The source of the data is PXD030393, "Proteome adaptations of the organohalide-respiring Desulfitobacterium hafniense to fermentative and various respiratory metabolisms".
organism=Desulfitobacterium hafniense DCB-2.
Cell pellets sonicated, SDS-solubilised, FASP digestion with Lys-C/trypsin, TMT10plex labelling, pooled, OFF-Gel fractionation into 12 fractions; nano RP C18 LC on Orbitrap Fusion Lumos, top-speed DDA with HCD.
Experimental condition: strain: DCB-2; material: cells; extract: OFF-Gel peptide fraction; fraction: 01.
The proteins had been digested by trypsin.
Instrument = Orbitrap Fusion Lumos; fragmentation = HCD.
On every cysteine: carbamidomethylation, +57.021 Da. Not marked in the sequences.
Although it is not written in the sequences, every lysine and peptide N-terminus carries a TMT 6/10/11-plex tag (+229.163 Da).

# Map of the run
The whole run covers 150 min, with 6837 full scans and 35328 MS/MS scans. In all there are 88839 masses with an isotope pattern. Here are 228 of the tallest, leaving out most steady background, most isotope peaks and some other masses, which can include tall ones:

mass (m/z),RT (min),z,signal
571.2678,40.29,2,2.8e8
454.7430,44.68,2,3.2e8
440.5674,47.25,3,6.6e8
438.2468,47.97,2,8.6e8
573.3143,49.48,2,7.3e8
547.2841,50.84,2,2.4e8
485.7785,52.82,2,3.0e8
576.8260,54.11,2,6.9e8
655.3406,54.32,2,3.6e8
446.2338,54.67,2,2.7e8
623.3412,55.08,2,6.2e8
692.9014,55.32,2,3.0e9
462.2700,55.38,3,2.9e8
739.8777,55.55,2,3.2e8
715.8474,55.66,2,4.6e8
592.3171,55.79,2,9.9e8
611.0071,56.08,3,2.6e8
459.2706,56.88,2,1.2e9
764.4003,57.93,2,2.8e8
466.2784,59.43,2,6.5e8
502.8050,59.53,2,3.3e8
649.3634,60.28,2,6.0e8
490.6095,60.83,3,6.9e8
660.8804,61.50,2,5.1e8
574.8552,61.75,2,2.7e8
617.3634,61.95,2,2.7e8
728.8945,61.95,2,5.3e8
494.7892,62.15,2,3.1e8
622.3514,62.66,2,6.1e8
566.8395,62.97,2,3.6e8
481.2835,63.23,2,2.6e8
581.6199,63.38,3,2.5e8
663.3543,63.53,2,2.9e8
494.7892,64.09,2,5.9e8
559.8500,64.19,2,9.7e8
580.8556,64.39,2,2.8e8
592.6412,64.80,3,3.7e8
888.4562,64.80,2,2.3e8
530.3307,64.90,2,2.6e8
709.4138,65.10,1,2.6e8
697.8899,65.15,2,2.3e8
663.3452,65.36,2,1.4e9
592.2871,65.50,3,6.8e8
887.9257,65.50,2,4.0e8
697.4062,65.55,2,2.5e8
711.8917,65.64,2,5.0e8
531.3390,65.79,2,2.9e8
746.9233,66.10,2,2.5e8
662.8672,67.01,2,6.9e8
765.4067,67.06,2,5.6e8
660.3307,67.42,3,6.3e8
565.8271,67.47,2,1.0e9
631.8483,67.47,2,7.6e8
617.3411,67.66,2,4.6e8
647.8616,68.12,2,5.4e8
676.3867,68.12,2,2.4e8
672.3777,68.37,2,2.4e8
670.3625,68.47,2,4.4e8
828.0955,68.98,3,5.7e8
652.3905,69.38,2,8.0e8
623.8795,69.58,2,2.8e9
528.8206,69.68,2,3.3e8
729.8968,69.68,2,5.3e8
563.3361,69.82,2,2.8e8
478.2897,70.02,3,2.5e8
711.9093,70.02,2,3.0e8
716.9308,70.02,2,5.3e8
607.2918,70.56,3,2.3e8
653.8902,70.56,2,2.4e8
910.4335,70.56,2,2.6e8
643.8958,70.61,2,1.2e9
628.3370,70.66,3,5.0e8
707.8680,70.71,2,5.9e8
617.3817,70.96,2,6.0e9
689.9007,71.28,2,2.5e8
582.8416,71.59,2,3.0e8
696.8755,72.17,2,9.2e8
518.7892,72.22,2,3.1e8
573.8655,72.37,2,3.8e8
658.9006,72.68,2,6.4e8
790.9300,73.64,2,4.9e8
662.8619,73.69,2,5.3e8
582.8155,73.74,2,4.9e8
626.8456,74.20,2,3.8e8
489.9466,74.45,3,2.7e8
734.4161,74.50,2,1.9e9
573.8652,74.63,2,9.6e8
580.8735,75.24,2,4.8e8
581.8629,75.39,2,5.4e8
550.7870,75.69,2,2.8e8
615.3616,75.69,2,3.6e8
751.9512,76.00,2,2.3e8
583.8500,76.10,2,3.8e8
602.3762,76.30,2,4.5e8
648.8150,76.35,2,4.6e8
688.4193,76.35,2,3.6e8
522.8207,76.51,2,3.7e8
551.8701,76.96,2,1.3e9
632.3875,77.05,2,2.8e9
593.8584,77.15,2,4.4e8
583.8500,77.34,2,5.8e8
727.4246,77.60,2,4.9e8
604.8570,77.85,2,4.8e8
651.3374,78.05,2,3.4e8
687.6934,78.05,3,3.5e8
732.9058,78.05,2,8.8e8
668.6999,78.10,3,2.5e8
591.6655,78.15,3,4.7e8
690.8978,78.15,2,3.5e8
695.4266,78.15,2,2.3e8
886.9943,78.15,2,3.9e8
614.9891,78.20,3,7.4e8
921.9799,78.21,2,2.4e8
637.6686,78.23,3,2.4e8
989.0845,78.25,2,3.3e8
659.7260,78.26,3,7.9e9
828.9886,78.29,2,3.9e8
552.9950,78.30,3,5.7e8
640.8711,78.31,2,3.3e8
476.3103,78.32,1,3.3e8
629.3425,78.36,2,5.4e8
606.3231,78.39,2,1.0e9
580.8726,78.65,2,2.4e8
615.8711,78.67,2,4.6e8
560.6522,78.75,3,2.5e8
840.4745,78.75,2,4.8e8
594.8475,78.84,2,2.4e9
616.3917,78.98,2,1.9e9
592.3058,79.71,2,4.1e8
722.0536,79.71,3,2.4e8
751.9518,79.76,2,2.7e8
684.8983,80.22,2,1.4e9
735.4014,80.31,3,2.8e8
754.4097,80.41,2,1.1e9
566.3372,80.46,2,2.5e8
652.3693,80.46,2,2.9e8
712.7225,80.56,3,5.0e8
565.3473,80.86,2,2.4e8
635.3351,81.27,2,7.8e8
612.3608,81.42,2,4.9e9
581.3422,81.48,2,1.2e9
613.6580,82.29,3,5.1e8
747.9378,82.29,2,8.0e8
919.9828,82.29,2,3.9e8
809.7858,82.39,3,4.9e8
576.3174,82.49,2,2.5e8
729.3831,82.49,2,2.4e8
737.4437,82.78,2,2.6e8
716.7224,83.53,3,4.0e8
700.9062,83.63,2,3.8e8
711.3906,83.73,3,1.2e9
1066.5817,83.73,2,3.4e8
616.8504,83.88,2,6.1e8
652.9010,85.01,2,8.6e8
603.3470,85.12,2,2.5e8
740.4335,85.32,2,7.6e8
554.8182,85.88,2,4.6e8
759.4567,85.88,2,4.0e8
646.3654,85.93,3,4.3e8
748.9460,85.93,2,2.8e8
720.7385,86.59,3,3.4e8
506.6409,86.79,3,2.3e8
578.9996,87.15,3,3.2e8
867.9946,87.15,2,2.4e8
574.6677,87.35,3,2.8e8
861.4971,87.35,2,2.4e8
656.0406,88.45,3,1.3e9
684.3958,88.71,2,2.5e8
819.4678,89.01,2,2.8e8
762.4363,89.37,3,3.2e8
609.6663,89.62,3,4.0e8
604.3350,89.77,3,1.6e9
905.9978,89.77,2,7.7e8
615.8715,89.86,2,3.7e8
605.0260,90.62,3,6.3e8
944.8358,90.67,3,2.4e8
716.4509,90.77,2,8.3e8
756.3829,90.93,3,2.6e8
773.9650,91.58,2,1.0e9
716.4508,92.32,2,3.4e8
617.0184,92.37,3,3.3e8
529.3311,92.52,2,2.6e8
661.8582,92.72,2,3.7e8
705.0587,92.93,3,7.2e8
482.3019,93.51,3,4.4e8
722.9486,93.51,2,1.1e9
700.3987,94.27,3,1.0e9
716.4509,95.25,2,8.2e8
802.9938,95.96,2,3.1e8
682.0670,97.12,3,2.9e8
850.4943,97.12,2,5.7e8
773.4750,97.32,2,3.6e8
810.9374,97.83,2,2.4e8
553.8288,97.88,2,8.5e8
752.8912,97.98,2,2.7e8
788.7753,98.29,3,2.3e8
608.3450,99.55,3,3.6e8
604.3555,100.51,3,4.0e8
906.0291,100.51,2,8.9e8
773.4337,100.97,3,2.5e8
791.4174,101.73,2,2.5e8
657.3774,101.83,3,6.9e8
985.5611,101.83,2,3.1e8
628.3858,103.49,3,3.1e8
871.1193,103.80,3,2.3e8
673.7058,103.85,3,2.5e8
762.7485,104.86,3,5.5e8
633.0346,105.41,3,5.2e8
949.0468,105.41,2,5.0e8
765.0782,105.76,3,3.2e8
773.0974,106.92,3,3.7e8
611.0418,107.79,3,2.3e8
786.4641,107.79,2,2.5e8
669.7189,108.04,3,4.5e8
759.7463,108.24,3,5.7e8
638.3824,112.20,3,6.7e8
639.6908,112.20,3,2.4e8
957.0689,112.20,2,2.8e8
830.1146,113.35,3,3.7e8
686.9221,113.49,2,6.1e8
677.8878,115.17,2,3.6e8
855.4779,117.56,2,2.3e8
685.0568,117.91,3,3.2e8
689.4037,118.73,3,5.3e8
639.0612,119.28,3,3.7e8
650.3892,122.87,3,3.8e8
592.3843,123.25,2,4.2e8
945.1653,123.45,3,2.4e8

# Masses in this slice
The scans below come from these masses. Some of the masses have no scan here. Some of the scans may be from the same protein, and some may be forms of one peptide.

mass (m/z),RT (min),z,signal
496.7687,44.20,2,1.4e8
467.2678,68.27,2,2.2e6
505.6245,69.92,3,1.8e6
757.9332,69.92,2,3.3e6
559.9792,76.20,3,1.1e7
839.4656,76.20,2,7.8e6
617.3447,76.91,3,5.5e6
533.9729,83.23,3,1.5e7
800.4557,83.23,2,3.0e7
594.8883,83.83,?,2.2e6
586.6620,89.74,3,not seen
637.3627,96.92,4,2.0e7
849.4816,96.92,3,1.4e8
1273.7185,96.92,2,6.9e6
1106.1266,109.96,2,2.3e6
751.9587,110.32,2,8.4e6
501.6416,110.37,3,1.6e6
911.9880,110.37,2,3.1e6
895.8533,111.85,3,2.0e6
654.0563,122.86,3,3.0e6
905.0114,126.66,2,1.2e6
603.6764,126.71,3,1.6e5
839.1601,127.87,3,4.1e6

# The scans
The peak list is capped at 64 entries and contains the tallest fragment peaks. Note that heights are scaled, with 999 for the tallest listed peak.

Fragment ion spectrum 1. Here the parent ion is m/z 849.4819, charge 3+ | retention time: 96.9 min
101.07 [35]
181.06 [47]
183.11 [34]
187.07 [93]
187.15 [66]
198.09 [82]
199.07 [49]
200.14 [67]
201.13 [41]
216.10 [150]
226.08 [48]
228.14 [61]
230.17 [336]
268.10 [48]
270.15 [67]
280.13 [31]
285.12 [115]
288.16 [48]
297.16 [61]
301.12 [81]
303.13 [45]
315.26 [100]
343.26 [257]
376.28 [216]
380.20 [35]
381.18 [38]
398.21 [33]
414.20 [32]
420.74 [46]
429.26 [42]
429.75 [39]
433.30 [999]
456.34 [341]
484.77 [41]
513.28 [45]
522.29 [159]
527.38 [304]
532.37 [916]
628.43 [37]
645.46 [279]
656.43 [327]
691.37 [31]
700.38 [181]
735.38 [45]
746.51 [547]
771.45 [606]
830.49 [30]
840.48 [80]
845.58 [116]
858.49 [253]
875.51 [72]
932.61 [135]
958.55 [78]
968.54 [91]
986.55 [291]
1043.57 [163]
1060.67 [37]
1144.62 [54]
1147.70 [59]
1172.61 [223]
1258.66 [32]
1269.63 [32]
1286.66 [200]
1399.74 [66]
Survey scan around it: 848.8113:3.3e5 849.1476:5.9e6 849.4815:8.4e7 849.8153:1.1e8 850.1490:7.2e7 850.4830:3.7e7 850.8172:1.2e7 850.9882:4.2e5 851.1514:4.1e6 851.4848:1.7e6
Peak assignments: 101.07 imm(Q) | 183.11 internal-LS-H2O | 187.07 internal-GE | 198.09 internal-SQ-H2O | 200.14 internal-NL-CO | 201.13 internal-LS | 216.10 internal-SQ | 228.14 internal-NL | 230.17 cleaved tag | 270.15 internal-SVT-H2O | 285.12 internal-SQS-H2O | 288.16 internal-SVT | 301.12 internal-GEN | 303.13 internal-SQS | 315.26 a1 | 343.26 b1 | 376.28 y1 | 414.20 internal-GENL | 433.30 y2 | 456.34 b2 | 527.38 b3 | 532.37 y3 | 628.43 y4-NH3 | 645.46 y4 | 656.43 b4 | 746.51 y5 | 771.45 b5 | 830.49 a6 | 840.48 b6-H2O | 845.58 y6 | 858.49 b6 | 932.61 y7 | 958.55 a7 | 968.54 b7-H2O | 986.55 b7 | 1043.57 b8 | 1060.67 y8 | 1144.62 a9 | 1147.70 y9 | 1172.61 b9 | 1258.66 a10 | 1269.63 b10-NH3 | 1286.66 b10 | 1399.74 b11
Top hit: IIAEDSQGENLSQSVTIVGK
Confidence: almost certain
Other candidates: nothing close
Source protein: NMT1/THI5 like domain protein (Dhaf_2659, B8FW73)

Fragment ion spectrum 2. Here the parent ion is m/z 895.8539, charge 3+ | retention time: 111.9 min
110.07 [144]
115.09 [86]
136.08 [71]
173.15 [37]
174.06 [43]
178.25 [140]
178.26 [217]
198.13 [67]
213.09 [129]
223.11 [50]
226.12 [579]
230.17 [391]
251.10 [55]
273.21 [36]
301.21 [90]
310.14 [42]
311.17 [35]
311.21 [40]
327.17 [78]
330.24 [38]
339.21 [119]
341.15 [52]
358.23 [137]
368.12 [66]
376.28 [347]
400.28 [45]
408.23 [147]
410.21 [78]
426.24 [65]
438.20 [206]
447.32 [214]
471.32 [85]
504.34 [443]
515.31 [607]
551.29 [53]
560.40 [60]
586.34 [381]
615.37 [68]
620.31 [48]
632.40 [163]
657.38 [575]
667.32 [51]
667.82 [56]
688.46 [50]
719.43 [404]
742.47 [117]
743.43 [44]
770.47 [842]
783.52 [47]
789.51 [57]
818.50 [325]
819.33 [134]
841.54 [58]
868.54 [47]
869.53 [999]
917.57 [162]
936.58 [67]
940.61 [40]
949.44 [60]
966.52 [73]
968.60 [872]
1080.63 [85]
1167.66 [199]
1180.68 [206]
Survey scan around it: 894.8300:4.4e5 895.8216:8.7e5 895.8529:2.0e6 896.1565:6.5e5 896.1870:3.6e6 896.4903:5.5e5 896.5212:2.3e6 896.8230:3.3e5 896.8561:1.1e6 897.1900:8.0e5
Peak assignments: 136.08 imm(Y) | 198.13 internal-PQ-CO | 213.09 internal-PD | 223.11 internal-SY-CO | 226.12 internal-PQ | 230.17 cleaved tag | 251.10 internal-SY | 310.14 internal-PDP | 330.24 a1 | 339.21 internal-PQI | 341.15 internal-DPQ | 358.23 b1 | 376.28 y1 | 426.24 internal-PQIS | 438.20 internal-PDPQ | 447.32 y2 | 471.32 b2 | 504.34 y3 | 551.29 internal-PDPQI | 586.34 b3 | 615.37 y4-NH3 | 632.40 y4 | 657.38 b4 | 719.43 y5 | 742.47 a5 | 770.47 b5 | 818.50 y6 | 841.54 a6 | 869.53 b6 | 917.57 y7 | 940.61 a7 | 968.60 b7 | 1080.63 y8 | 1167.66 y9 | 1180.68 b9
Top hit: QIDAIVVPDPQISYVVSQGAK
Confidence: almost certain
Other candidates: nothing close
Source protein: NMT1/THI5 like domain protein (Dhaf_2659, B8FW73)

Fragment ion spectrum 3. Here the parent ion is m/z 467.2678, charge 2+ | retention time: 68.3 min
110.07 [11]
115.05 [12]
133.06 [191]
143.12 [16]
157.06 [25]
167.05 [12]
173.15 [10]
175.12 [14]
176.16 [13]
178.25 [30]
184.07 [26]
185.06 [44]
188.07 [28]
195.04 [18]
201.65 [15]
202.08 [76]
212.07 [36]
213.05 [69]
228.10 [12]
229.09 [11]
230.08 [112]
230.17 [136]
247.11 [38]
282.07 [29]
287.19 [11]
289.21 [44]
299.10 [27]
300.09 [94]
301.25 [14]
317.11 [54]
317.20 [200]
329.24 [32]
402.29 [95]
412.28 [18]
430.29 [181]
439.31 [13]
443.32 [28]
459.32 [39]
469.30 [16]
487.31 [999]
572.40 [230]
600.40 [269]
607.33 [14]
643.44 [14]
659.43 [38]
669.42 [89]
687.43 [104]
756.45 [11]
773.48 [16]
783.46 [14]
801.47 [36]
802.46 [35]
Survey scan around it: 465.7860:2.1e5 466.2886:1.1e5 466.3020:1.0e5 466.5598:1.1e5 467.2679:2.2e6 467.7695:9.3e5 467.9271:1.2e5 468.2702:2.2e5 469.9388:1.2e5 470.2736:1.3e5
Peak assignments: 115.05 y1-H2O | 133.06 y1 | 184.07 internal-SN-H2O | 202.08 internal-SN | 229.09 y2-H2O | 230.08 y2-NH3 | 230.17 cleaved tag | 247.11 y2 | 289.21 a1 | 317.11 y3-NH3 | 317.20 b1 | 402.29 a2 | 412.28 b2-H2O | 430.29 b2 | 459.32 a3 | 469.30 b3-H2O | 487.31 b3 | 572.40 a4 | 600.40 b4 | 659.43 a5 | 669.42 b5-H2O | 687.43 b5 | 773.48 a6 | 783.46 b6-H2O | 801.47 b6
Top hit: SIGISNN
Confidence: almost certain
Other candidates: nothing close
Source protein: NMT1/THI5 like domain protein (Dhaf_2659, B8FW73)

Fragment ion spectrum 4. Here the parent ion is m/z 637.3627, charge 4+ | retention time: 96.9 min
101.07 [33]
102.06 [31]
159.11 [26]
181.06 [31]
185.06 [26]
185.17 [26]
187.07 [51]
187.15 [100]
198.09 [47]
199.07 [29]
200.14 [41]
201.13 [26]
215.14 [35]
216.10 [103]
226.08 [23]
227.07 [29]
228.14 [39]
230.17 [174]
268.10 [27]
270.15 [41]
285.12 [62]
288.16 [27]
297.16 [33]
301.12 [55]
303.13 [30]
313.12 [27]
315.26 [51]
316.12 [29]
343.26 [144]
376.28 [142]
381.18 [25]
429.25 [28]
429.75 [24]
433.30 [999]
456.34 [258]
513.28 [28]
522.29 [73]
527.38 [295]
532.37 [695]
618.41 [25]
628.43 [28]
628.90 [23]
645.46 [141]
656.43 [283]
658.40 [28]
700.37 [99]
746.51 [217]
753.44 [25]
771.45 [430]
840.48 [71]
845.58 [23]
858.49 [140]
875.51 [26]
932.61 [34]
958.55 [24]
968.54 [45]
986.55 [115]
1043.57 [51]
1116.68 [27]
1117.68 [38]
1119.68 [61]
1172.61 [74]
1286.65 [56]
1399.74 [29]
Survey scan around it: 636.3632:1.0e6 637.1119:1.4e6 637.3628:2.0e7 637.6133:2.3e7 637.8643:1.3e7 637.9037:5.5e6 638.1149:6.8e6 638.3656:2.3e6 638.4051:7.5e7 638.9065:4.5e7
Same neutral mass as scan 1, at another charge and at about the same time. Shared peaks include that scan's b11, y1, y2, y3, y4, y5, y6 and y7.
Peak assignments: 101.07 imm(Q) | 102.06 imm(E) | 187.07 internal-GE | 187.15 internal-TI-CO | 198.09 internal-SQ-H2O | 200.14 internal-NL-CO | 201.13 internal-LS | 215.14 internal-TI | 216.10 internal-SQ | 228.14 internal-NL | 230.17 cleaved tag | 270.15 internal-SVT-H2O | 285.12 internal-SQS-H2O | 288.16 internal-SVT | 301.12 internal-GEN | 303.13 internal-SQS | 315.26 a1 | 316.12 internal-AED | 343.26 b1 | 376.28 y1 | 433.30 y2 | 456.34 b2 | 527.38 b3 | 532.37 y3 | 628.43 y4-NH3 | 645.46 y4 | 656.43 b4 | 746.51 y5 | 753.44 b5-H2O | 771.45 b5 | 840.48 b6-H2O | 845.58 y6 | 858.49 b6 | 932.61 y7 | 958.55 a7 | 968.54 b7-H2O | 986.55 b7 | 1043.57 b8 | 1172.61 b9 | 1286.65 b10 | 1399.74 b11
Top hit: IIAEDSQGENLSQSVTIVGK
Confidence: almost certain
Other candidates: nothing close
Source protein: NMT1/THI5 like domain protein (Dhaf_2659, B8FW73)

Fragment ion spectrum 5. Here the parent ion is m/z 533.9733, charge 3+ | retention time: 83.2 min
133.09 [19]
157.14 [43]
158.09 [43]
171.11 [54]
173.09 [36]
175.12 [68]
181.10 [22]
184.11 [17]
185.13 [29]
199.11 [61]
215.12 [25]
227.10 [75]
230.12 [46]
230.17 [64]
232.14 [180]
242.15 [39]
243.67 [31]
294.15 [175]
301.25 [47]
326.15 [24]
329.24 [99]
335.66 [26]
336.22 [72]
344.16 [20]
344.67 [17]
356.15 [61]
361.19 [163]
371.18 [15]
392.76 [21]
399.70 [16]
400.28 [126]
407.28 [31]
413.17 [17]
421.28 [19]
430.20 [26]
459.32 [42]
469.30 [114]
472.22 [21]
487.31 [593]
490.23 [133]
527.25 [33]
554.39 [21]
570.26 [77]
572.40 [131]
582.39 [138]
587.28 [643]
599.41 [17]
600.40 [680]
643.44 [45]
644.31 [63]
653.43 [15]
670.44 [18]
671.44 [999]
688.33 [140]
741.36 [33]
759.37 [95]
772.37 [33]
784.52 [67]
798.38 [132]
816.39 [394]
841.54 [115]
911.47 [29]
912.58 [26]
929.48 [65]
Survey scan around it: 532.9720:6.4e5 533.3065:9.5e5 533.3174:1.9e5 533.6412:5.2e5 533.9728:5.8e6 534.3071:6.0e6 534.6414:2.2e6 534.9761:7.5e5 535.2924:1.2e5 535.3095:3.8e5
Peak assignments: 157.14 internal-IA-CO | 158.09 y1-NH3 | 171.11 internal-LG | 173.09 internal-AT | 175.12 y1 | 181.10 y3^2 | 185.13 internal-IA | 199.11 internal-TP | 215.12 y2-NH3 | 227.10 internal-PE | 230.12 internal-GAT | 230.17 cleaved tag | 232.14 y2 | 242.15 internal-ALG | 294.15 y5^2 | 301.25 a1 | 329.24 b1 | 335.66 y6-H2O^2 | 344.16 y3-NH3 | 344.67 y6^2 | 356.15 internal-PEE | 361.19 y3 | 371.18 y7-H2O^2 | 399.70 y8-H2O^2 | 400.28 b2 | 413.17 internal-PEEG | 459.32 a3 | 469.30 b3-H2O | 472.22 y4-H2O | 487.31 b3 | 490.23 y4 | 570.26 y5-NH3 | 572.40 a4 | 582.39 b4-H2O | 587.28 y5 | 600.40 b4 | 643.44 a5 | 653.43 b5-H2O | 671.44 b5 | 688.33 y6 | 741.36 y7-H2O | 759.37 y7 | 784.52 b6 | 798.38 y8-H2O | 816.39 y8 | 841.54 b7 | 911.47 y9-H2O | 912.58 b8 | 929.48 y9
Top hit: VASIALGATPEEGR
Confidence: almost certain
Other candidates: nothing close
Source protein: NMT1/THI5 like domain protein (Dhaf_2659, B8FW73)

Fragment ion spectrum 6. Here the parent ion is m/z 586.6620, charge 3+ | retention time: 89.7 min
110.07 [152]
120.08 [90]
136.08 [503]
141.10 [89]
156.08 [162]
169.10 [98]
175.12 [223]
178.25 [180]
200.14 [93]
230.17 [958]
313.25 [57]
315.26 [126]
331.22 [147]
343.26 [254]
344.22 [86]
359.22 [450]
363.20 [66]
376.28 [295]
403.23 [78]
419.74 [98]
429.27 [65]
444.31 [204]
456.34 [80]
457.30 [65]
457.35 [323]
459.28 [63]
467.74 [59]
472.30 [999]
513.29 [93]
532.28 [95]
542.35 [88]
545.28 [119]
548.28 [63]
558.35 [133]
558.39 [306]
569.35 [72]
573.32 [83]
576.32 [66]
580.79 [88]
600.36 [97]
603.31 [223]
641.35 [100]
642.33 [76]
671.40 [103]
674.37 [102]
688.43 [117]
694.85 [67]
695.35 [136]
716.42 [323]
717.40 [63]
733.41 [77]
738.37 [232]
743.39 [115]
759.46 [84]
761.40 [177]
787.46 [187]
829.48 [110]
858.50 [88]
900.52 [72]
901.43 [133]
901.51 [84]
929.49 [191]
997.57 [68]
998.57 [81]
Peak assignments: 175.12 y1 | 230.17 cleaved tag | 331.22 b1 | 403.23 y3 | 459.28 b2 | 532.28 y4 | 573.32 b4 | 603.31 y5 | 641.35 y13-H2O^2 | 674.37 b5 | 733.41 a6 | 743.39 b6-H2O | 761.40 b6 | 829.48 y7 | 900.52 y8 | 929.49 b8 | 997.57 y9 | 998.57 y9+i
Top hit: TQGGTSPALLAELDR
Confidence: almost certain
Other candidates: nothing close
Source protein: DUF881 domain-containing protein (Dhaf_0148, B8FZD3)

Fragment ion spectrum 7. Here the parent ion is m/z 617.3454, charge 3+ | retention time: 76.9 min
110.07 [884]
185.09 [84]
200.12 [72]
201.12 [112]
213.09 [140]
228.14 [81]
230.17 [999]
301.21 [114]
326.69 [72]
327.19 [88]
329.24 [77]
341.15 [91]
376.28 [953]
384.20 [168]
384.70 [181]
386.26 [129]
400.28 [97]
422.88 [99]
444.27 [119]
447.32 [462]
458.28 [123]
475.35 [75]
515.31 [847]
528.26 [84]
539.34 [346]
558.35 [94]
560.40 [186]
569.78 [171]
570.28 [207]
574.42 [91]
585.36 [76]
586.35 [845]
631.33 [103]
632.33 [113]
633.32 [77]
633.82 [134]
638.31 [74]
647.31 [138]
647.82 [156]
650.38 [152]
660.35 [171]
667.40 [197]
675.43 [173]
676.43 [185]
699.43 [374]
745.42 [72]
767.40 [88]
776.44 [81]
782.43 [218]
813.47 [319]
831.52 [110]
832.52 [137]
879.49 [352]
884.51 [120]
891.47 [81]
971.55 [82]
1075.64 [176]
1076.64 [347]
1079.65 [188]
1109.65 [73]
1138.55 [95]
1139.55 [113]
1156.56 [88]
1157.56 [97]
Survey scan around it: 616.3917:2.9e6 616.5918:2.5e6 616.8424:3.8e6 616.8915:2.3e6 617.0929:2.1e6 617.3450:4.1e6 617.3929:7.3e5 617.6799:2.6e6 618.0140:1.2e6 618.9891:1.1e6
Peak assignments: 230.17 cleaved tag | 341.15 internal-PDQ | 376.28 y1 | 386.26 b2 | 515.31 b3 | 539.34 y2 | 558.35 a4 | 586.35 b4 | 650.38 y3-NH3 | 667.40 y3 | 699.43 b5 | 782.43 y4 | 813.47 b6 | 879.49 y5 | 884.51 b7 | 971.55 b8
Top hit: GVQ[Deamidated]AINASPDQYK
Confidence: almost certain
Other candidates: nothing close
Source protein: NMT1/THI5 like domain protein (Dhaf_2659, B8FW73)

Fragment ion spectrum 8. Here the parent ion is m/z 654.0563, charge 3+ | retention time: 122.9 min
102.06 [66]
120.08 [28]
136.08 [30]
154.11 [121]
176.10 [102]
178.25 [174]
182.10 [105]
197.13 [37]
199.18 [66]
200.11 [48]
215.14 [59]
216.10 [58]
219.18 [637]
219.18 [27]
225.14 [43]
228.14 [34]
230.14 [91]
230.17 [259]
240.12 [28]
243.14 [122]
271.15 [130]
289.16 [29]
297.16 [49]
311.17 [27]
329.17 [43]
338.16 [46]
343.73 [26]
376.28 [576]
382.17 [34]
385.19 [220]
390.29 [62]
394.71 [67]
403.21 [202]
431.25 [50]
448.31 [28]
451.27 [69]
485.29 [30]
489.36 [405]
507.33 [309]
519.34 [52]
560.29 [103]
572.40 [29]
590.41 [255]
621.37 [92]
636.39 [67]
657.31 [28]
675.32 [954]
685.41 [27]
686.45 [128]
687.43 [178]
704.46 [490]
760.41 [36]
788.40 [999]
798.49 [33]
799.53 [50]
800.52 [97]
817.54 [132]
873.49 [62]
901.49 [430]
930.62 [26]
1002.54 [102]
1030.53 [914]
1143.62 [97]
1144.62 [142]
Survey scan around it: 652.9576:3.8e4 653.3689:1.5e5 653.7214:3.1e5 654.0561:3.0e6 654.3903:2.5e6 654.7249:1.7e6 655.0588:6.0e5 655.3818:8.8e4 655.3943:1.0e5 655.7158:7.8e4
Peak assignments: 102.06 imm(E) | 197.13 internal-TL-H2O | 215.14 internal-TL | 216.10 internal-NT | 228.14 internal-IN | 230.17 cleaved tag | 243.14 internal-LE | 343.73 y4-H2O^2 | 376.28 y1 | 431.25 b2 | 489.36 y2 | 560.29 b3 | 572.40 y3-H2O | 590.41 y3 | 657.31 b4-H2O | 675.32 b4 | 686.45 y4-H2O | 687.43 y4-NH3 | 704.46 y4 | 760.41 a5 | 788.40 b5 | 799.53 y5-H2O | 800.52 y5-NH3 | 817.54 y5 | 873.49 a6 | 901.49 b6 | 930.62 y6 | 1002.54 a7 | 1030.53 b7 | 1143.62 b8
Top hit: SNEDLLEIINTLK
Confidence: almost certain
Other candidates: nothing close
Source protein: DUF881 domain-containing protein (Dhaf_0148, B8FZD3)

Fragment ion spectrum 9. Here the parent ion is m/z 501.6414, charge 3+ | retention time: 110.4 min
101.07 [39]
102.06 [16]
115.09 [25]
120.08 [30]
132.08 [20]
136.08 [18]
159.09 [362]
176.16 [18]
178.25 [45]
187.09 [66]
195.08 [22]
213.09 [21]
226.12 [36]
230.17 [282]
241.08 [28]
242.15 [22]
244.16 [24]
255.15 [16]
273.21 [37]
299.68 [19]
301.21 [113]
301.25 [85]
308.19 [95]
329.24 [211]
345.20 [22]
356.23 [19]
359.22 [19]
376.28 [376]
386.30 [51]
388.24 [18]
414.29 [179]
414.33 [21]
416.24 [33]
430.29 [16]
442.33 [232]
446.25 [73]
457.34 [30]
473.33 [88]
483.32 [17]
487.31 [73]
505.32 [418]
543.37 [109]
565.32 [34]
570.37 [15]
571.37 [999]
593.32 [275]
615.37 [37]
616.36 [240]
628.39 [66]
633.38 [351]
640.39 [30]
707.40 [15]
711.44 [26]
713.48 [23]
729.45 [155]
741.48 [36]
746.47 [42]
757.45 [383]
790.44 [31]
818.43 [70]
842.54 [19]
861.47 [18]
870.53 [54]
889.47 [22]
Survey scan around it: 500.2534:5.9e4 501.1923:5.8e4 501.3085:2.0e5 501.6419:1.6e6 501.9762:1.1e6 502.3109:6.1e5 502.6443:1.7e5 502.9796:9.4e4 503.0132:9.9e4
Peak assignments: 101.07 imm(Q) | 102.06 imm(E) | 159.09 imm(W) | 230.17 cleaved tag | 242.15 internal-LQ | 244.16 y2-H2O^2 | 301.25 a1 | 308.19 y3-H2O^2 | 329.24 b1 | 376.28 y1 | 414.33 a2 | 442.33 b2 | 487.31 y2-H2O | 505.32 y2 | 543.37 a3 | 571.37 b3 | 615.37 y3-H2O | 616.36 y3-NH3 | 633.38 y3 | 729.45 a4 | 746.47 y4 | 757.45 b4 | 842.54 a5 | 870.53 b5
Top hit: VLEWLQEK
Confidence: almost certain
Other candidates: nothing close
Source protein: NMT1/THI5 like domain protein (Dhaf_2659, B8FW73)

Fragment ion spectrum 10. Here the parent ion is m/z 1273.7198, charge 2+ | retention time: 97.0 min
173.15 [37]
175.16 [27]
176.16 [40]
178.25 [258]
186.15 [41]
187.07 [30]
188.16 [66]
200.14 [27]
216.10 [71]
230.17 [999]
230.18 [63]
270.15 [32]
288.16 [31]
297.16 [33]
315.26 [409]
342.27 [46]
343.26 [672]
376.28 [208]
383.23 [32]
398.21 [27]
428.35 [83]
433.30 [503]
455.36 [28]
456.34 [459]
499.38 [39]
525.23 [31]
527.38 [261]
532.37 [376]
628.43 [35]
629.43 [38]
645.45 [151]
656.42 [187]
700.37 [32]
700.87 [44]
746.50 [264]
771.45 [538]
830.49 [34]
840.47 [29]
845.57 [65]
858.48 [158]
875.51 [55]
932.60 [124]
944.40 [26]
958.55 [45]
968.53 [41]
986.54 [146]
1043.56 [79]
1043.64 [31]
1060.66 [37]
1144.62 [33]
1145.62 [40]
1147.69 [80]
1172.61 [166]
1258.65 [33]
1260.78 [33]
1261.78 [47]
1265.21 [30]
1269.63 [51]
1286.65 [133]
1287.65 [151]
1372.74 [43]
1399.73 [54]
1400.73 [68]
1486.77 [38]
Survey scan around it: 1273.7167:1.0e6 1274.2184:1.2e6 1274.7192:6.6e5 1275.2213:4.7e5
Same neutral mass as scan 1, at another charge and at about the same time. Shared peaks include that scan's y2, y3, y4, y5, y6, y7, y8 and y9.
Peak assignments: 187.07 internal-GE | 216.10 internal-SQ | 230.17 cleaved tag | 270.15 internal-SVT-H2O | 288.16 internal-SVT | 315.26 a1 | 343.26 b1 | 376.28 y1 | 428.35 a2 | 433.30 y2 | 456.34 b2 | 499.38 a3 | 527.38 b3 | 532.37 y3 | 628.43 y4-NH3 | 645.45 y4 | 656.42 b4 | 746.50 y5 | 771.45 b5 | 830.49 a6 | 840.47 b6-H2O | 845.57 y6 | 858.48 b6 | 932.60 y7 | 958.55 a7 | 968.53 b7-H2O | 986.54 b7 | 1043.56 b8 | 1043.64 y8-NH3 | 1060.66 y8 | 1144.62 a9 | 1145.62 a9+i | 1147.69 y9 | 1172.61 b9 | 1258.65 a10 | 1260.78 y10 | 1261.78 y10+i | 1265.21 parent-NH3^2 | 1269.63 b10-NH3 | 1286.65 b10 | 1287.65 b10+i | 1399.73 b11 | 1400.73 b11+i | 1486.77 b12
Top hit: IIAEDSQGENLSQSVTIVGK
Confidence: almost certain
Other candidates: nothing close
Source protein: NMT1/THI5 like domain protein (Dhaf_2659, B8FW73)

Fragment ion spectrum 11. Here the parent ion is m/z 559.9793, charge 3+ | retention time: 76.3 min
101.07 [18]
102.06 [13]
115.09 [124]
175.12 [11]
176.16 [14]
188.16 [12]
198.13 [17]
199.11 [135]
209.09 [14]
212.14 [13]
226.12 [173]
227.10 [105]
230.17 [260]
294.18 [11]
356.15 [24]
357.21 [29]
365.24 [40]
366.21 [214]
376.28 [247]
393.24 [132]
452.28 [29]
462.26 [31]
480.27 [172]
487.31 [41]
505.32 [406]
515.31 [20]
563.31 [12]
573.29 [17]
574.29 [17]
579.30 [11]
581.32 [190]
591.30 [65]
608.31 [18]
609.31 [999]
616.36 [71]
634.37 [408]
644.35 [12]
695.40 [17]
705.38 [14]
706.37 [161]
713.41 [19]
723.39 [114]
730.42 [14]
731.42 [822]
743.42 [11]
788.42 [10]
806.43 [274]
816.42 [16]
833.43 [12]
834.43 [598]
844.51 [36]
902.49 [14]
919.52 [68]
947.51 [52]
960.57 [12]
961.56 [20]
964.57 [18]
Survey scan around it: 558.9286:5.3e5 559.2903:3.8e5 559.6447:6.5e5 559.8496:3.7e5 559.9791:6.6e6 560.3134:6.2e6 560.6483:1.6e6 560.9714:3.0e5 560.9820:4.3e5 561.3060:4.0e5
Peak assignments: 101.07 imm(Q) | 102.06 imm(E) | 198.13 internal-PQ-CO | 199.11 internal-EP-CO | 209.09 internal-EP-H2O | 226.12 internal-PQ | 227.10 internal-EP | 230.17 cleaved tag | 356.15 internal-PEE | 357.21 y4-H2O^2 | 365.24 a1 | 366.21 y4^2 | 376.28 y1 | 393.24 b1 | 452.28 a2 | 462.26 b2-H2O | 480.27 b2 | 487.31 y2-H2O | 505.32 y2 | 581.32 a3 | 591.30 b3-H2O | 609.31 b3 | 616.36 y3-H2O | 634.37 y3 | 706.37 b4 | 713.41 y4-H2O | 731.42 y4 | 806.43 a5 | 816.42 b5-H2O | 834.43 b5 | 844.51 y5 | 919.52 a6 | 947.51 b6
Top hit: YSEPQLPEEK
Confidence: almost certain
Other candidates: nothing close
Source protein: NMT1/THI5 like domain protein (Dhaf_2659, B8FW73)

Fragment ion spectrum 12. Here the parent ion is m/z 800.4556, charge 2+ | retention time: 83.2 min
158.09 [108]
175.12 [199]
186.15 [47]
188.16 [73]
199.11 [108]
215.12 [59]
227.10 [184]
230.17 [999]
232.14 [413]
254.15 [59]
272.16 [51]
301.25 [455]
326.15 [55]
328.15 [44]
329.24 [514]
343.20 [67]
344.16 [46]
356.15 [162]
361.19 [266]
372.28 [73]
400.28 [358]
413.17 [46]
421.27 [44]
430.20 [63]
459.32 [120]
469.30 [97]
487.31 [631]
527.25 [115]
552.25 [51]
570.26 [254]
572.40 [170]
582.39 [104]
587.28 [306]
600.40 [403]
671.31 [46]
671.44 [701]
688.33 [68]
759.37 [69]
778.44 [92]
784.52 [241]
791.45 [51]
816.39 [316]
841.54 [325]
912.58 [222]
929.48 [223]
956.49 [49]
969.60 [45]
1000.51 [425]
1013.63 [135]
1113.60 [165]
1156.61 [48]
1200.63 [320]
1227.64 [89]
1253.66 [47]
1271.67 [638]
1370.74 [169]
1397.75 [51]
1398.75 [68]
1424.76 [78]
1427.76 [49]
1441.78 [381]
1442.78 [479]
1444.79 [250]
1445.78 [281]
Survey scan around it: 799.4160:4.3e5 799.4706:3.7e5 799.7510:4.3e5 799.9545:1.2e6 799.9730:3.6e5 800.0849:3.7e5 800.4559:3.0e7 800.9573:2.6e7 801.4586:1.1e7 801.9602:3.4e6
Same neutral mass as scan 5, at another charge and at about the same time. Shared peaks include scan 5's y1, y2, y3, y5, y6, y7, y8 and y9.
Peak assignments: 158.09 y1-NH3 | 175.12 y1 | 199.11 internal-TP | 215.12 y2-NH3 | 227.10 internal-PE | 230.17 cleaved tag | 232.14 y2 | 254.15 internal-ASI-H2O | 272.16 internal-ASI | 301.25 a1 | 328.15 internal-TPE | 329.24 b1 | 343.20 internal-ASIA | 344.16 y3-NH3 | 356.15 internal-PEE | 361.19 y3 | 372.28 a2 | 400.28 b2 | 413.17 internal-PEEG | 459.32 a3 | 469.30 b3-H2O | 487.31 b3 | 570.26 y5-NH3 | 572.40 a4 | 582.39 b4-H2O | 587.28 y5 | 600.40 b4 | 671.31 y6-NH3 | 671.44 b5 | 688.33 y6 | 759.37 y7 | 784.52 b6 | 791.45 parent-H2O^2 | 816.39 y8 | 841.54 b7 | 912.58 b8 | 929.48 y9 | 1000.51 y10 | 1013.63 b9 | 1113.60 y11 | 1200.63 y12 | 1253.66 y13-H2O | 1271.67 y13
Top hit: VASIALGATPEEGR
Confidence: almost certain
Other candidates: nothing close
Source protein: NMT1/THI5 like domain protein (Dhaf_2659, B8FW73)

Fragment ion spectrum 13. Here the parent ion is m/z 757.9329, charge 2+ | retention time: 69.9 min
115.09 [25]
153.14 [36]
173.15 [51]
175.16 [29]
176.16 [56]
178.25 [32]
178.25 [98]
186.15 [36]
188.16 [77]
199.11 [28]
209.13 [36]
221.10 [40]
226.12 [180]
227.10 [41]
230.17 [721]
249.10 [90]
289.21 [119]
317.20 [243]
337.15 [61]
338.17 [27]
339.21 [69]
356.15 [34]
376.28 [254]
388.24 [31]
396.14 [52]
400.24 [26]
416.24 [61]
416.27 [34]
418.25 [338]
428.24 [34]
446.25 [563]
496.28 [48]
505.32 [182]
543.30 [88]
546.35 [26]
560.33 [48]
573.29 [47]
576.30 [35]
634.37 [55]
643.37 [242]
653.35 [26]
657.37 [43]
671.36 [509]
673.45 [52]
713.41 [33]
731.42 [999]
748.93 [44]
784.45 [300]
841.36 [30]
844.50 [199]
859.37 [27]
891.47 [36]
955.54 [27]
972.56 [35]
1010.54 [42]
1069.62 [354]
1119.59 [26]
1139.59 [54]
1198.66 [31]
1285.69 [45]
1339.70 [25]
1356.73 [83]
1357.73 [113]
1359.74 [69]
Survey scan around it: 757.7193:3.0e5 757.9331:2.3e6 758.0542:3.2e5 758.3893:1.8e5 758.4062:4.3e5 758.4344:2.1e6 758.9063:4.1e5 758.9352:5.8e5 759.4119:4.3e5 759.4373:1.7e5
Against scan 11, the neutral mass is about 163.06 Da lighter. The peaks in common include scan 11's y1, y2, y3, y4 and y5. Shifted by that mass: scan 11's b2 to 317.20 (b1 here), b3 to 446.25 (b2 here), b4 to 543.30 (b3 here), b5 to 671.36 (b4 here), b6 to 784.45 (b5 here).
Peak assignments: 199.11 internal-EP-CO | 226.12 internal-PQ | 227.10 internal-EP | 230.17 cleaved tag | 289.21 a1 | 317.20 b1 | 339.21 internal-PQL | 356.15 internal-PEE | 376.28 y1 | 418.25 a2 | 428.24 b2-H2O | 446.25 b2 | 505.32 y2 | 543.30 b3 | 634.37 y3 | 643.37 a4 | 653.35 b4-H2O | 671.36 b4 | 713.41 y4-H2O | 731.42 y4 | 748.93 parent-H2O^2 | 784.45 b5 | 844.50 y5 | 955.54 y6-NH3 | 972.56 y6 | 1010.54 b7 | 1069.62 y7 | 1139.59 b8 | 1198.66 y8
Top hit: SEPQLPEEK
Confidence: almost certain
Other candidates: nothing close
Source protein: NMT1/THI5 like domain protein (Dhaf_2659, B8FW73)

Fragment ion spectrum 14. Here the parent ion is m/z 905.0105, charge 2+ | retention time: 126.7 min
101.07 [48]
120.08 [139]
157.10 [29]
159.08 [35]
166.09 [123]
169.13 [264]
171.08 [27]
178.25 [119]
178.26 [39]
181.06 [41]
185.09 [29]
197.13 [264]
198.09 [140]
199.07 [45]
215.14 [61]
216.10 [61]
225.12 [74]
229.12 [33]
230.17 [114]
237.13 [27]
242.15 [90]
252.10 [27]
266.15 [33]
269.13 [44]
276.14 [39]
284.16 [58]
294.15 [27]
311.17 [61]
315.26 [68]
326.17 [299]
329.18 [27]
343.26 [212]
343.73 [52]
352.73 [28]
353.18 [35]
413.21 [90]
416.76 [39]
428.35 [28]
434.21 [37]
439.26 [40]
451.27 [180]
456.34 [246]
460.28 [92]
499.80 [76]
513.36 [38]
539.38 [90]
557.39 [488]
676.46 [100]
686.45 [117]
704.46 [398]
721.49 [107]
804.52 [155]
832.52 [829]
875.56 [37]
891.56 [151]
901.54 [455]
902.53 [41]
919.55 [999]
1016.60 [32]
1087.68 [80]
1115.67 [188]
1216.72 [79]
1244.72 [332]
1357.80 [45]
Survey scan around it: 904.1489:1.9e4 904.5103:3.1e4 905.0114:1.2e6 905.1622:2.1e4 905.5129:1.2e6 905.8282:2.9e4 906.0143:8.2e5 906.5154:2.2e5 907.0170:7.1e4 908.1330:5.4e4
Peak assignments: 101.07 imm(Q) | 120.08 imm(F) | 157.10 internal-SP-CO | 159.08 internal-SA | 166.09 y1 | 169.13 internal-PV-CO | 185.09 internal-SP | 197.13 internal-PV | 198.09 internal-QS-H2O | 215.14 internal-LT | 216.10 internal-QS | 229.12 internal-VE | 230.17 cleaved tag | 237.13 y2 | 242.15 internal-LQ | 266.15 internal-SPV-H2O | 276.14 internal-FQ | 284.16 internal-SPV | 311.17 internal-LQS-H2O | 315.26 a1 | 326.17 internal-PVE | 329.18 internal-LQS | 343.26 b1 | 413.21 internal-SPVE | 428.35 a2 | 434.21 y4-H2O | 439.26 internal-PVEL | 456.34 b2 | 539.38 b3-H2O | 557.39 b3 | 676.46 a4 | 686.45 b4-H2O | 704.46 b4 | 804.52 a5 | 832.52 b5 | 891.56 a6 | 901.54 b6-H2O | 902.53 b6-NH3 | 919.55 b6 | 1016.60 b7 | 1087.68 a8 | 1115.67 b8 | 1216.72 a9 | 1244.72 b9 | 1357.80 b10
Top hit: LLTFQSPVELQSAF
Confidence: almost certain
Other candidates: nothing close
Source protein: NMT1/THI5 like domain protein (Dhaf_2659, B8FW73)

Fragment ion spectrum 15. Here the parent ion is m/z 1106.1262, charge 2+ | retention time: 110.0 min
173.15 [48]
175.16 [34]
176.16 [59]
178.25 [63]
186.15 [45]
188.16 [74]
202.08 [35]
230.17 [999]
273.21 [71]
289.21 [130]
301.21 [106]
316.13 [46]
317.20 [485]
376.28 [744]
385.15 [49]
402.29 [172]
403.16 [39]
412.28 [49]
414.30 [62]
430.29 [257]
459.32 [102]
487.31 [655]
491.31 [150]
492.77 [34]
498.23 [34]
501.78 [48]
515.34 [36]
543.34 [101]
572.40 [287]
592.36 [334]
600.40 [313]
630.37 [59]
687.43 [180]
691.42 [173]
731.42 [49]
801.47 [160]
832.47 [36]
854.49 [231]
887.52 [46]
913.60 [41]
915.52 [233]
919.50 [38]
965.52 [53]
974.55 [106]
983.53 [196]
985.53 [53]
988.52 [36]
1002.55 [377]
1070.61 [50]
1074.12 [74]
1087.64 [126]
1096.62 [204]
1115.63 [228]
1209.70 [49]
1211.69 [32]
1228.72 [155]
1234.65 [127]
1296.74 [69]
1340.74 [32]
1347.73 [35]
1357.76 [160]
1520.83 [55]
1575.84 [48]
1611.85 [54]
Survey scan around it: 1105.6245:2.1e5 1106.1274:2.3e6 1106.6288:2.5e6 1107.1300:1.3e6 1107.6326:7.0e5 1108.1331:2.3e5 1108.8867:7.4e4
Relative to scan 3, the neutral mass is about 1277.72 Da heavier. Shared peaks include scan 3's b1, b2, b3, b4, b5 and b6.
Peak assignments: 202.08 internal-SN | 230.17 cleaved tag | 289.21 a1 | 316.13 internal-SNN | 317.20 b1 | 376.28 y1 | 402.29 a2 | 403.16 internal-SNNS | 412.28 b2-H2O | 430.29 b2 | 459.32 a3 | 487.31 b3 | 491.31 y2 | 572.40 a4 | 592.36 y3 | 600.40 b4 | 687.43 b5 | 691.42 y4 | 801.47 b6 | 854.49 y5 | 887.52 a7 | 915.52 b7 | 965.52 y6-H2O | 974.55 a8 | 983.53 y6 | 985.53 b8-NH3 | 1002.55 b8 | 1087.64 a9 | 1096.62 y7 | 1115.63 b9 | 1209.70 y8 | 1211.69 b10-NH3 | 1228.72 b10 | 1296.74 y9 | 1340.74 b11-NH3 | 1357.76 b11 | 1520.83 b12 | 1611.85 y12
Top hit: SIGISNNSIIEYVTDK
Confidence: almost certain
Other candidates: nothing close
Source protein: NMT1/THI5 like domain protein (Dhaf_2659, B8FW73)

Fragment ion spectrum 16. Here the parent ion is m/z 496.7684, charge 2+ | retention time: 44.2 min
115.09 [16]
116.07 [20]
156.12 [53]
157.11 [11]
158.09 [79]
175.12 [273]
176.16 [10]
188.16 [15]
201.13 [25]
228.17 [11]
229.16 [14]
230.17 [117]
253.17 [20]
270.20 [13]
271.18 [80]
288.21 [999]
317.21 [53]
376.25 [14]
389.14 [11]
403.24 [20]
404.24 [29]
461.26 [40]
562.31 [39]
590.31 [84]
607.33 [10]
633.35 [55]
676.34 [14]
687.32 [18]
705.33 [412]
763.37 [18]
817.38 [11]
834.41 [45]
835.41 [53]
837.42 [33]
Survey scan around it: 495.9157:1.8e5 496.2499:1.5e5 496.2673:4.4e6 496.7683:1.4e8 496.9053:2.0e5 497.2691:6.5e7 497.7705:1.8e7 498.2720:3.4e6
Peak assignments: 157.11 y1-H2O | 158.09 y1-NH3 | 175.12 y1 | 230.17 cleaved tag | 270.20 y2-H2O | 271.18 y2-NH3 | 288.21 y2 | 317.21 b1 | 376.25 a2 | 389.14 internal-SGED | 403.24 y3 | 404.24 b2 | 461.26 b3 | 562.31 a4 | 590.31 b4 | 676.34 y6 | 687.32 b5-H2O | 705.33 b5
Top hit: SSGEDLR
Confidence: almost certain
Other candidates: nothing close
Source protein: NMT1/THI5 like domain protein (Dhaf_2659, B8FW73)

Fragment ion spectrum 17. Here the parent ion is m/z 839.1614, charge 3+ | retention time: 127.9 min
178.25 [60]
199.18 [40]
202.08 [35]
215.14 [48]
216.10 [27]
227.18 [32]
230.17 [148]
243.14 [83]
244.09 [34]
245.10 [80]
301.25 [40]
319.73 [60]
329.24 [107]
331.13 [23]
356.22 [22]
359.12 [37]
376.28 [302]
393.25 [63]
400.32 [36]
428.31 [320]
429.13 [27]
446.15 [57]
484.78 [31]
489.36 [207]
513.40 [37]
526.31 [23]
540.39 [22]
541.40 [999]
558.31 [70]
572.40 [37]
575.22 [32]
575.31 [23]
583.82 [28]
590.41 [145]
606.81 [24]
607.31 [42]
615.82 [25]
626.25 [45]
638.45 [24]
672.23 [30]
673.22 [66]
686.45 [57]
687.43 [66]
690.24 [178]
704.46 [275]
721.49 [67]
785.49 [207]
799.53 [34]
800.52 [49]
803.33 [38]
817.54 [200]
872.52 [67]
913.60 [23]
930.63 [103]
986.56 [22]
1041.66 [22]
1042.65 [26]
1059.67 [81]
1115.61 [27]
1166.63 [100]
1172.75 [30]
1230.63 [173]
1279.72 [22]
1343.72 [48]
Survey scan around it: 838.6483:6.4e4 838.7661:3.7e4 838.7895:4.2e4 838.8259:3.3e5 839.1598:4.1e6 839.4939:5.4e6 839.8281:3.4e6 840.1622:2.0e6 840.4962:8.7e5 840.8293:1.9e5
Relative to scan 8, the neutral mass is about 555.32 Da heavier. Recurring here: scan 8's y1, y2, y3, y4, y5 and y6. Moved by the same mass: scan 8's b2 to 986.56 (b7 here), b3 to 1115.61 (b8 here), b4 to 1230.63 (b9 here), b5 to 1343.72 (b10 here).
Peak assignments: 199.18 internal-LL-CO | 202.08 internal-SN | 215.14 internal-TL | 216.10 internal-NT | 227.18 internal-LL | 230.17 cleaved tag | 243.14 internal-LE | 244.09 internal-NE | 245.10 internal-PM[Oxidation] | 301.25 a1 | 329.24 b1 | 331.13 internal-SNE | 356.22 internal-LLE | 359.12 internal-NED | 376.28 y1 | 400.32 a2 | 428.31 b2 | 446.15 internal-SNED | 489.36 y2 | 513.40 a3 | 541.40 b3 | 572.40 y3-H2O | 575.22 internal-PM[Oxidation]SNE | 590.41 y3 | 638.45 b4 | 686.45 y4-H2O | 687.43 y4-NH3 | 690.24 internal-PM[Oxidation]SNED | 704.46 y4 | 721.49 b5-CH4SO | 785.49 b5 | 799.53 y5-H2O | 800.52 y5-NH3 | 817.54 y5 | 872.52 b6 | 913.60 y6-NH3 | 930.63 y6 | 986.56 b7 | 1041.66 y7-H2O | 1042.65 y7-NH3 | 1059.67 y7 | 1115.61 b8 | 1166.63 b9-CH4SO | 1172.75 y8 | 1230.63 b9 | 1279.72 b10-CH4SO | 1343.72 b10
Top hit: VVLPM[Oxidation]SNEDLLEIINTLK
Confidence: almost certain
Other candidates: nothing close
Source protein: DUF881 domain-containing protein (Dhaf_0148, B8FZD3)

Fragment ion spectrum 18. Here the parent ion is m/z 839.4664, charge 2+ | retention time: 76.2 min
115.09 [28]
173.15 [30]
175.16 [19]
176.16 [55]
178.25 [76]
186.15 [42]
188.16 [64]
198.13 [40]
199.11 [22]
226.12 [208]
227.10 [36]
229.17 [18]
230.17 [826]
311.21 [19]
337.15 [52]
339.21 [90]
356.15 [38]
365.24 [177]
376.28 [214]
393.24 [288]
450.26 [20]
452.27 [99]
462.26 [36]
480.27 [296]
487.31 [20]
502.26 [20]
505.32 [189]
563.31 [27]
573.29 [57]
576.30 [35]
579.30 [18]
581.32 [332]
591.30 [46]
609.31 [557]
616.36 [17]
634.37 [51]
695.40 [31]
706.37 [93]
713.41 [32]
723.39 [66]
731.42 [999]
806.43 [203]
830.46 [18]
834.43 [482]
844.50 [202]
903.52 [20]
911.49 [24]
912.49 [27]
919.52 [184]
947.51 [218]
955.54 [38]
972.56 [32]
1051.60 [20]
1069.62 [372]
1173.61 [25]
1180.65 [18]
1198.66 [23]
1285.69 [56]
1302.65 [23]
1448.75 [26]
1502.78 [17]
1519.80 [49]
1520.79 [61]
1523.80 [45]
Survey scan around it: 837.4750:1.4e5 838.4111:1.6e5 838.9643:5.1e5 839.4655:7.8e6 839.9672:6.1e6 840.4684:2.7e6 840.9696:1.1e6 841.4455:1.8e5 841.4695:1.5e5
The same neutral mass as scan 11, in a different charge state and at about the same time. The peaks in common include that scan's b4, b5, b6, y1, y2, y3, y4 and y5.
Peak assignments: 198.13 internal-PQ-CO | 199.11 internal-EP-CO | 226.12 internal-PQ | 227.10 internal-EP | 230.17 cleaved tag | 339.21 internal-PQL | 356.15 internal-PEE | 365.24 a1 | 376.28 y1 | 393.24 b1 | 452.27 a2 | 462.26 b2-H2O | 480.27 b2 | 487.31 y2-H2O | 505.32 y2 | 581.32 a3 | 591.30 b3-H2O | 609.31 b3 | 616.36 y3-H2O | 634.37 y3 | 706.37 b4 | 713.41 y4-H2O | 731.42 y4 | 806.43 a5 | 830.46 parent-H2O^2 | 834.43 b5 | 844.50 y5 | 919.52 a6 | 947.51 b6 | 955.54 y6-NH3 | 972.56 y6 | 1051.60 y7-H2O | 1069.62 y7 | 1173.61 b8 | 1180.65 y8-H2O | 1198.66 y8 | 1285.69 y9 | 1302.65 b9
Top hit: YSEPQLPEEK
Confidence: almost certain
Other candidates: nothing close
Source protein: NMT1/THI5 like domain protein (Dhaf_2659, B8FW73)

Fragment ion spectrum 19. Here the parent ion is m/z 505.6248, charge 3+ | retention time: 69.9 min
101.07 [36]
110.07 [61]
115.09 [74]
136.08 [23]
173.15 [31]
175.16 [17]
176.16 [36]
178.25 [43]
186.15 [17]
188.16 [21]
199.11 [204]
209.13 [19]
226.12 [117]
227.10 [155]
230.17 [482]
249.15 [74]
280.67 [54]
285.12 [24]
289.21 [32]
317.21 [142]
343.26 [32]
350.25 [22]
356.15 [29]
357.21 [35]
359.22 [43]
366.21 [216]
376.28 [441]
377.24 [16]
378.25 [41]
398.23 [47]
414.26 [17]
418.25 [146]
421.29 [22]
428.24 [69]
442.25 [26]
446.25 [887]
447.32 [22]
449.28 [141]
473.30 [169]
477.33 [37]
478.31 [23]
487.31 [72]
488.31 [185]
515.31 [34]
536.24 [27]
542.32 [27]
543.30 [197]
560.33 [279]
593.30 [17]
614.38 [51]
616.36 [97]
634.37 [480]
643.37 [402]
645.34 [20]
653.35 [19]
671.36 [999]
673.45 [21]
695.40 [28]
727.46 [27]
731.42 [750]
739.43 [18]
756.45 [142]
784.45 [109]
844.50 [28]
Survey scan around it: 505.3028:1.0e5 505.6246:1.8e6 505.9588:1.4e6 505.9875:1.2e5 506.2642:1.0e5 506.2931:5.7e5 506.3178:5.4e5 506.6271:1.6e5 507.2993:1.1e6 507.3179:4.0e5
Same neutral mass as scan 13, at another charge and at about the same time. The peaks in common include scan 13's b2, b3, b4, b5, y1, y3, y4 and y5.
Peak assignments: 101.07 imm(Q) | 199.11 internal-EP-CO | 226.12 internal-PQ | 227.10 internal-EP | 230.17 cleaved tag | 289.21 a1 | 317.21 b1 | 356.15 internal-PEE | 357.21 y4-H2O^2 | 366.21 y4^2 | 376.28 y1 | 418.25 a2 | 428.24 b2-H2O | 446.25 b2 | 487.31 y2-H2O | 515.31 a3 | 543.30 b3 | 616.36 y3-H2O | 634.37 y3 | 643.37 a4 | 653.35 b4-H2O | 671.36 b4 | 731.42 y4 | 756.45 a5 | 784.45 b5 | 844.50 y5
Top hit: SEPQLPEEK
Confidence: almost certain
Other candidates: nothing close
Source protein: NMT1/THI5 like domain protein (Dhaf_2659, B8FW73)

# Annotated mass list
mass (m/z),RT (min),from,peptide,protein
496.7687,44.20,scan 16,SSGEDLR,NMT1/THI5 like domain protein (B8FW73)
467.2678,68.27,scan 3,SIGISNN,NMT1/THI5 like domain protein (B8FW73)
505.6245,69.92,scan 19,SEPQLPEEK,NMT1/THI5 like domain protein (B8FW73)
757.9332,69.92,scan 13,SEPQLPEEK,NMT1/THI5 like domain protein (B8FW73)
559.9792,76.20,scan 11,YSEPQLPEEK,NMT1/THI5 like domain protein (B8FW73)
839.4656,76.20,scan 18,YSEPQLPEEK,NMT1/THI5 like domain protein (B8FW73)
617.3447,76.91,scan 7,GVQ[Deamidated]AINASPDQYK,NMT1/THI5 like domain protein (B8FW73)
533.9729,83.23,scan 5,VASIALGATPEEGR,NMT1/THI5 like domain protein (B8FW73)
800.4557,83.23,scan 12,VASIALGATPEEGR,NMT1/THI5 like domain protein (B8FW73)
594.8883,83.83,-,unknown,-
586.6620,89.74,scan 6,TQGGTSPALLAELDR,DUF881 domain-containing protein (B8FZD3)
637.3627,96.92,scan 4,IIAEDSQGENLSQSVTIVGK,NMT1/THI5 like domain protein (B8FW73)
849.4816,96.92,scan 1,IIAEDSQGENLSQSVTIVGK,NMT1/THI5 like domain protein (B8FW73)
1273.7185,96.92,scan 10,IIAEDSQGENLSQSVTIVGK,NMT1/THI5 like domain protein (B8FW73)
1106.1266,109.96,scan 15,SIGISNNSIIEYVTDK,NMT1/THI5 like domain protein (B8FW73)
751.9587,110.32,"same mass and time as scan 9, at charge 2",VLEWLQEK,NMT1/THI5 like domain protein (B8FW73)
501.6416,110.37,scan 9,VLEWLQEK,NMT1/THI5 like domain protein (B8FW73)
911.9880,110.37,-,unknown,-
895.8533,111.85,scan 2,QIDAIVVPDPQISYVVSQGAK,NMT1/THI5 like domain protein (B8FW73)
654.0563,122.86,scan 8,SNEDLLEIINTLK,DUF881 domain-containing protein (B8FZD3)
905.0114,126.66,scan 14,LLTFQSPVELQSAF,NMT1/THI5 like domain protein (B8FW73)
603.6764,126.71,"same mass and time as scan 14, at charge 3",LLTFQSPVELQSAF,NMT1/THI5 like domain protein (B8FW73)
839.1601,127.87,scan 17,VVLPM[Oxidation]SNEDLLEIINTLK,DUF881 domain-containing protein (B8FZD3)

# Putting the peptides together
- Scans 1, 2, 3, 4, 5, 7, 9, 10, 11, 12, 13, 14, 15, 16, 18 and 19: 11 peptides of NMT1/THI5 like domain protein (Dhaf_2659, B8FW73). These scans cover residues 71-84, 104-124, 145-160, 191-231, 251-263, 285-294 and 299-306 of its 324 residues.
- Scans 6, 8 and 17: 3 peptides of DUF881 domain-containing protein (Dhaf_0148, B8FZD3). These scans cover residues 75-89 and 117-134 of its 230 residues.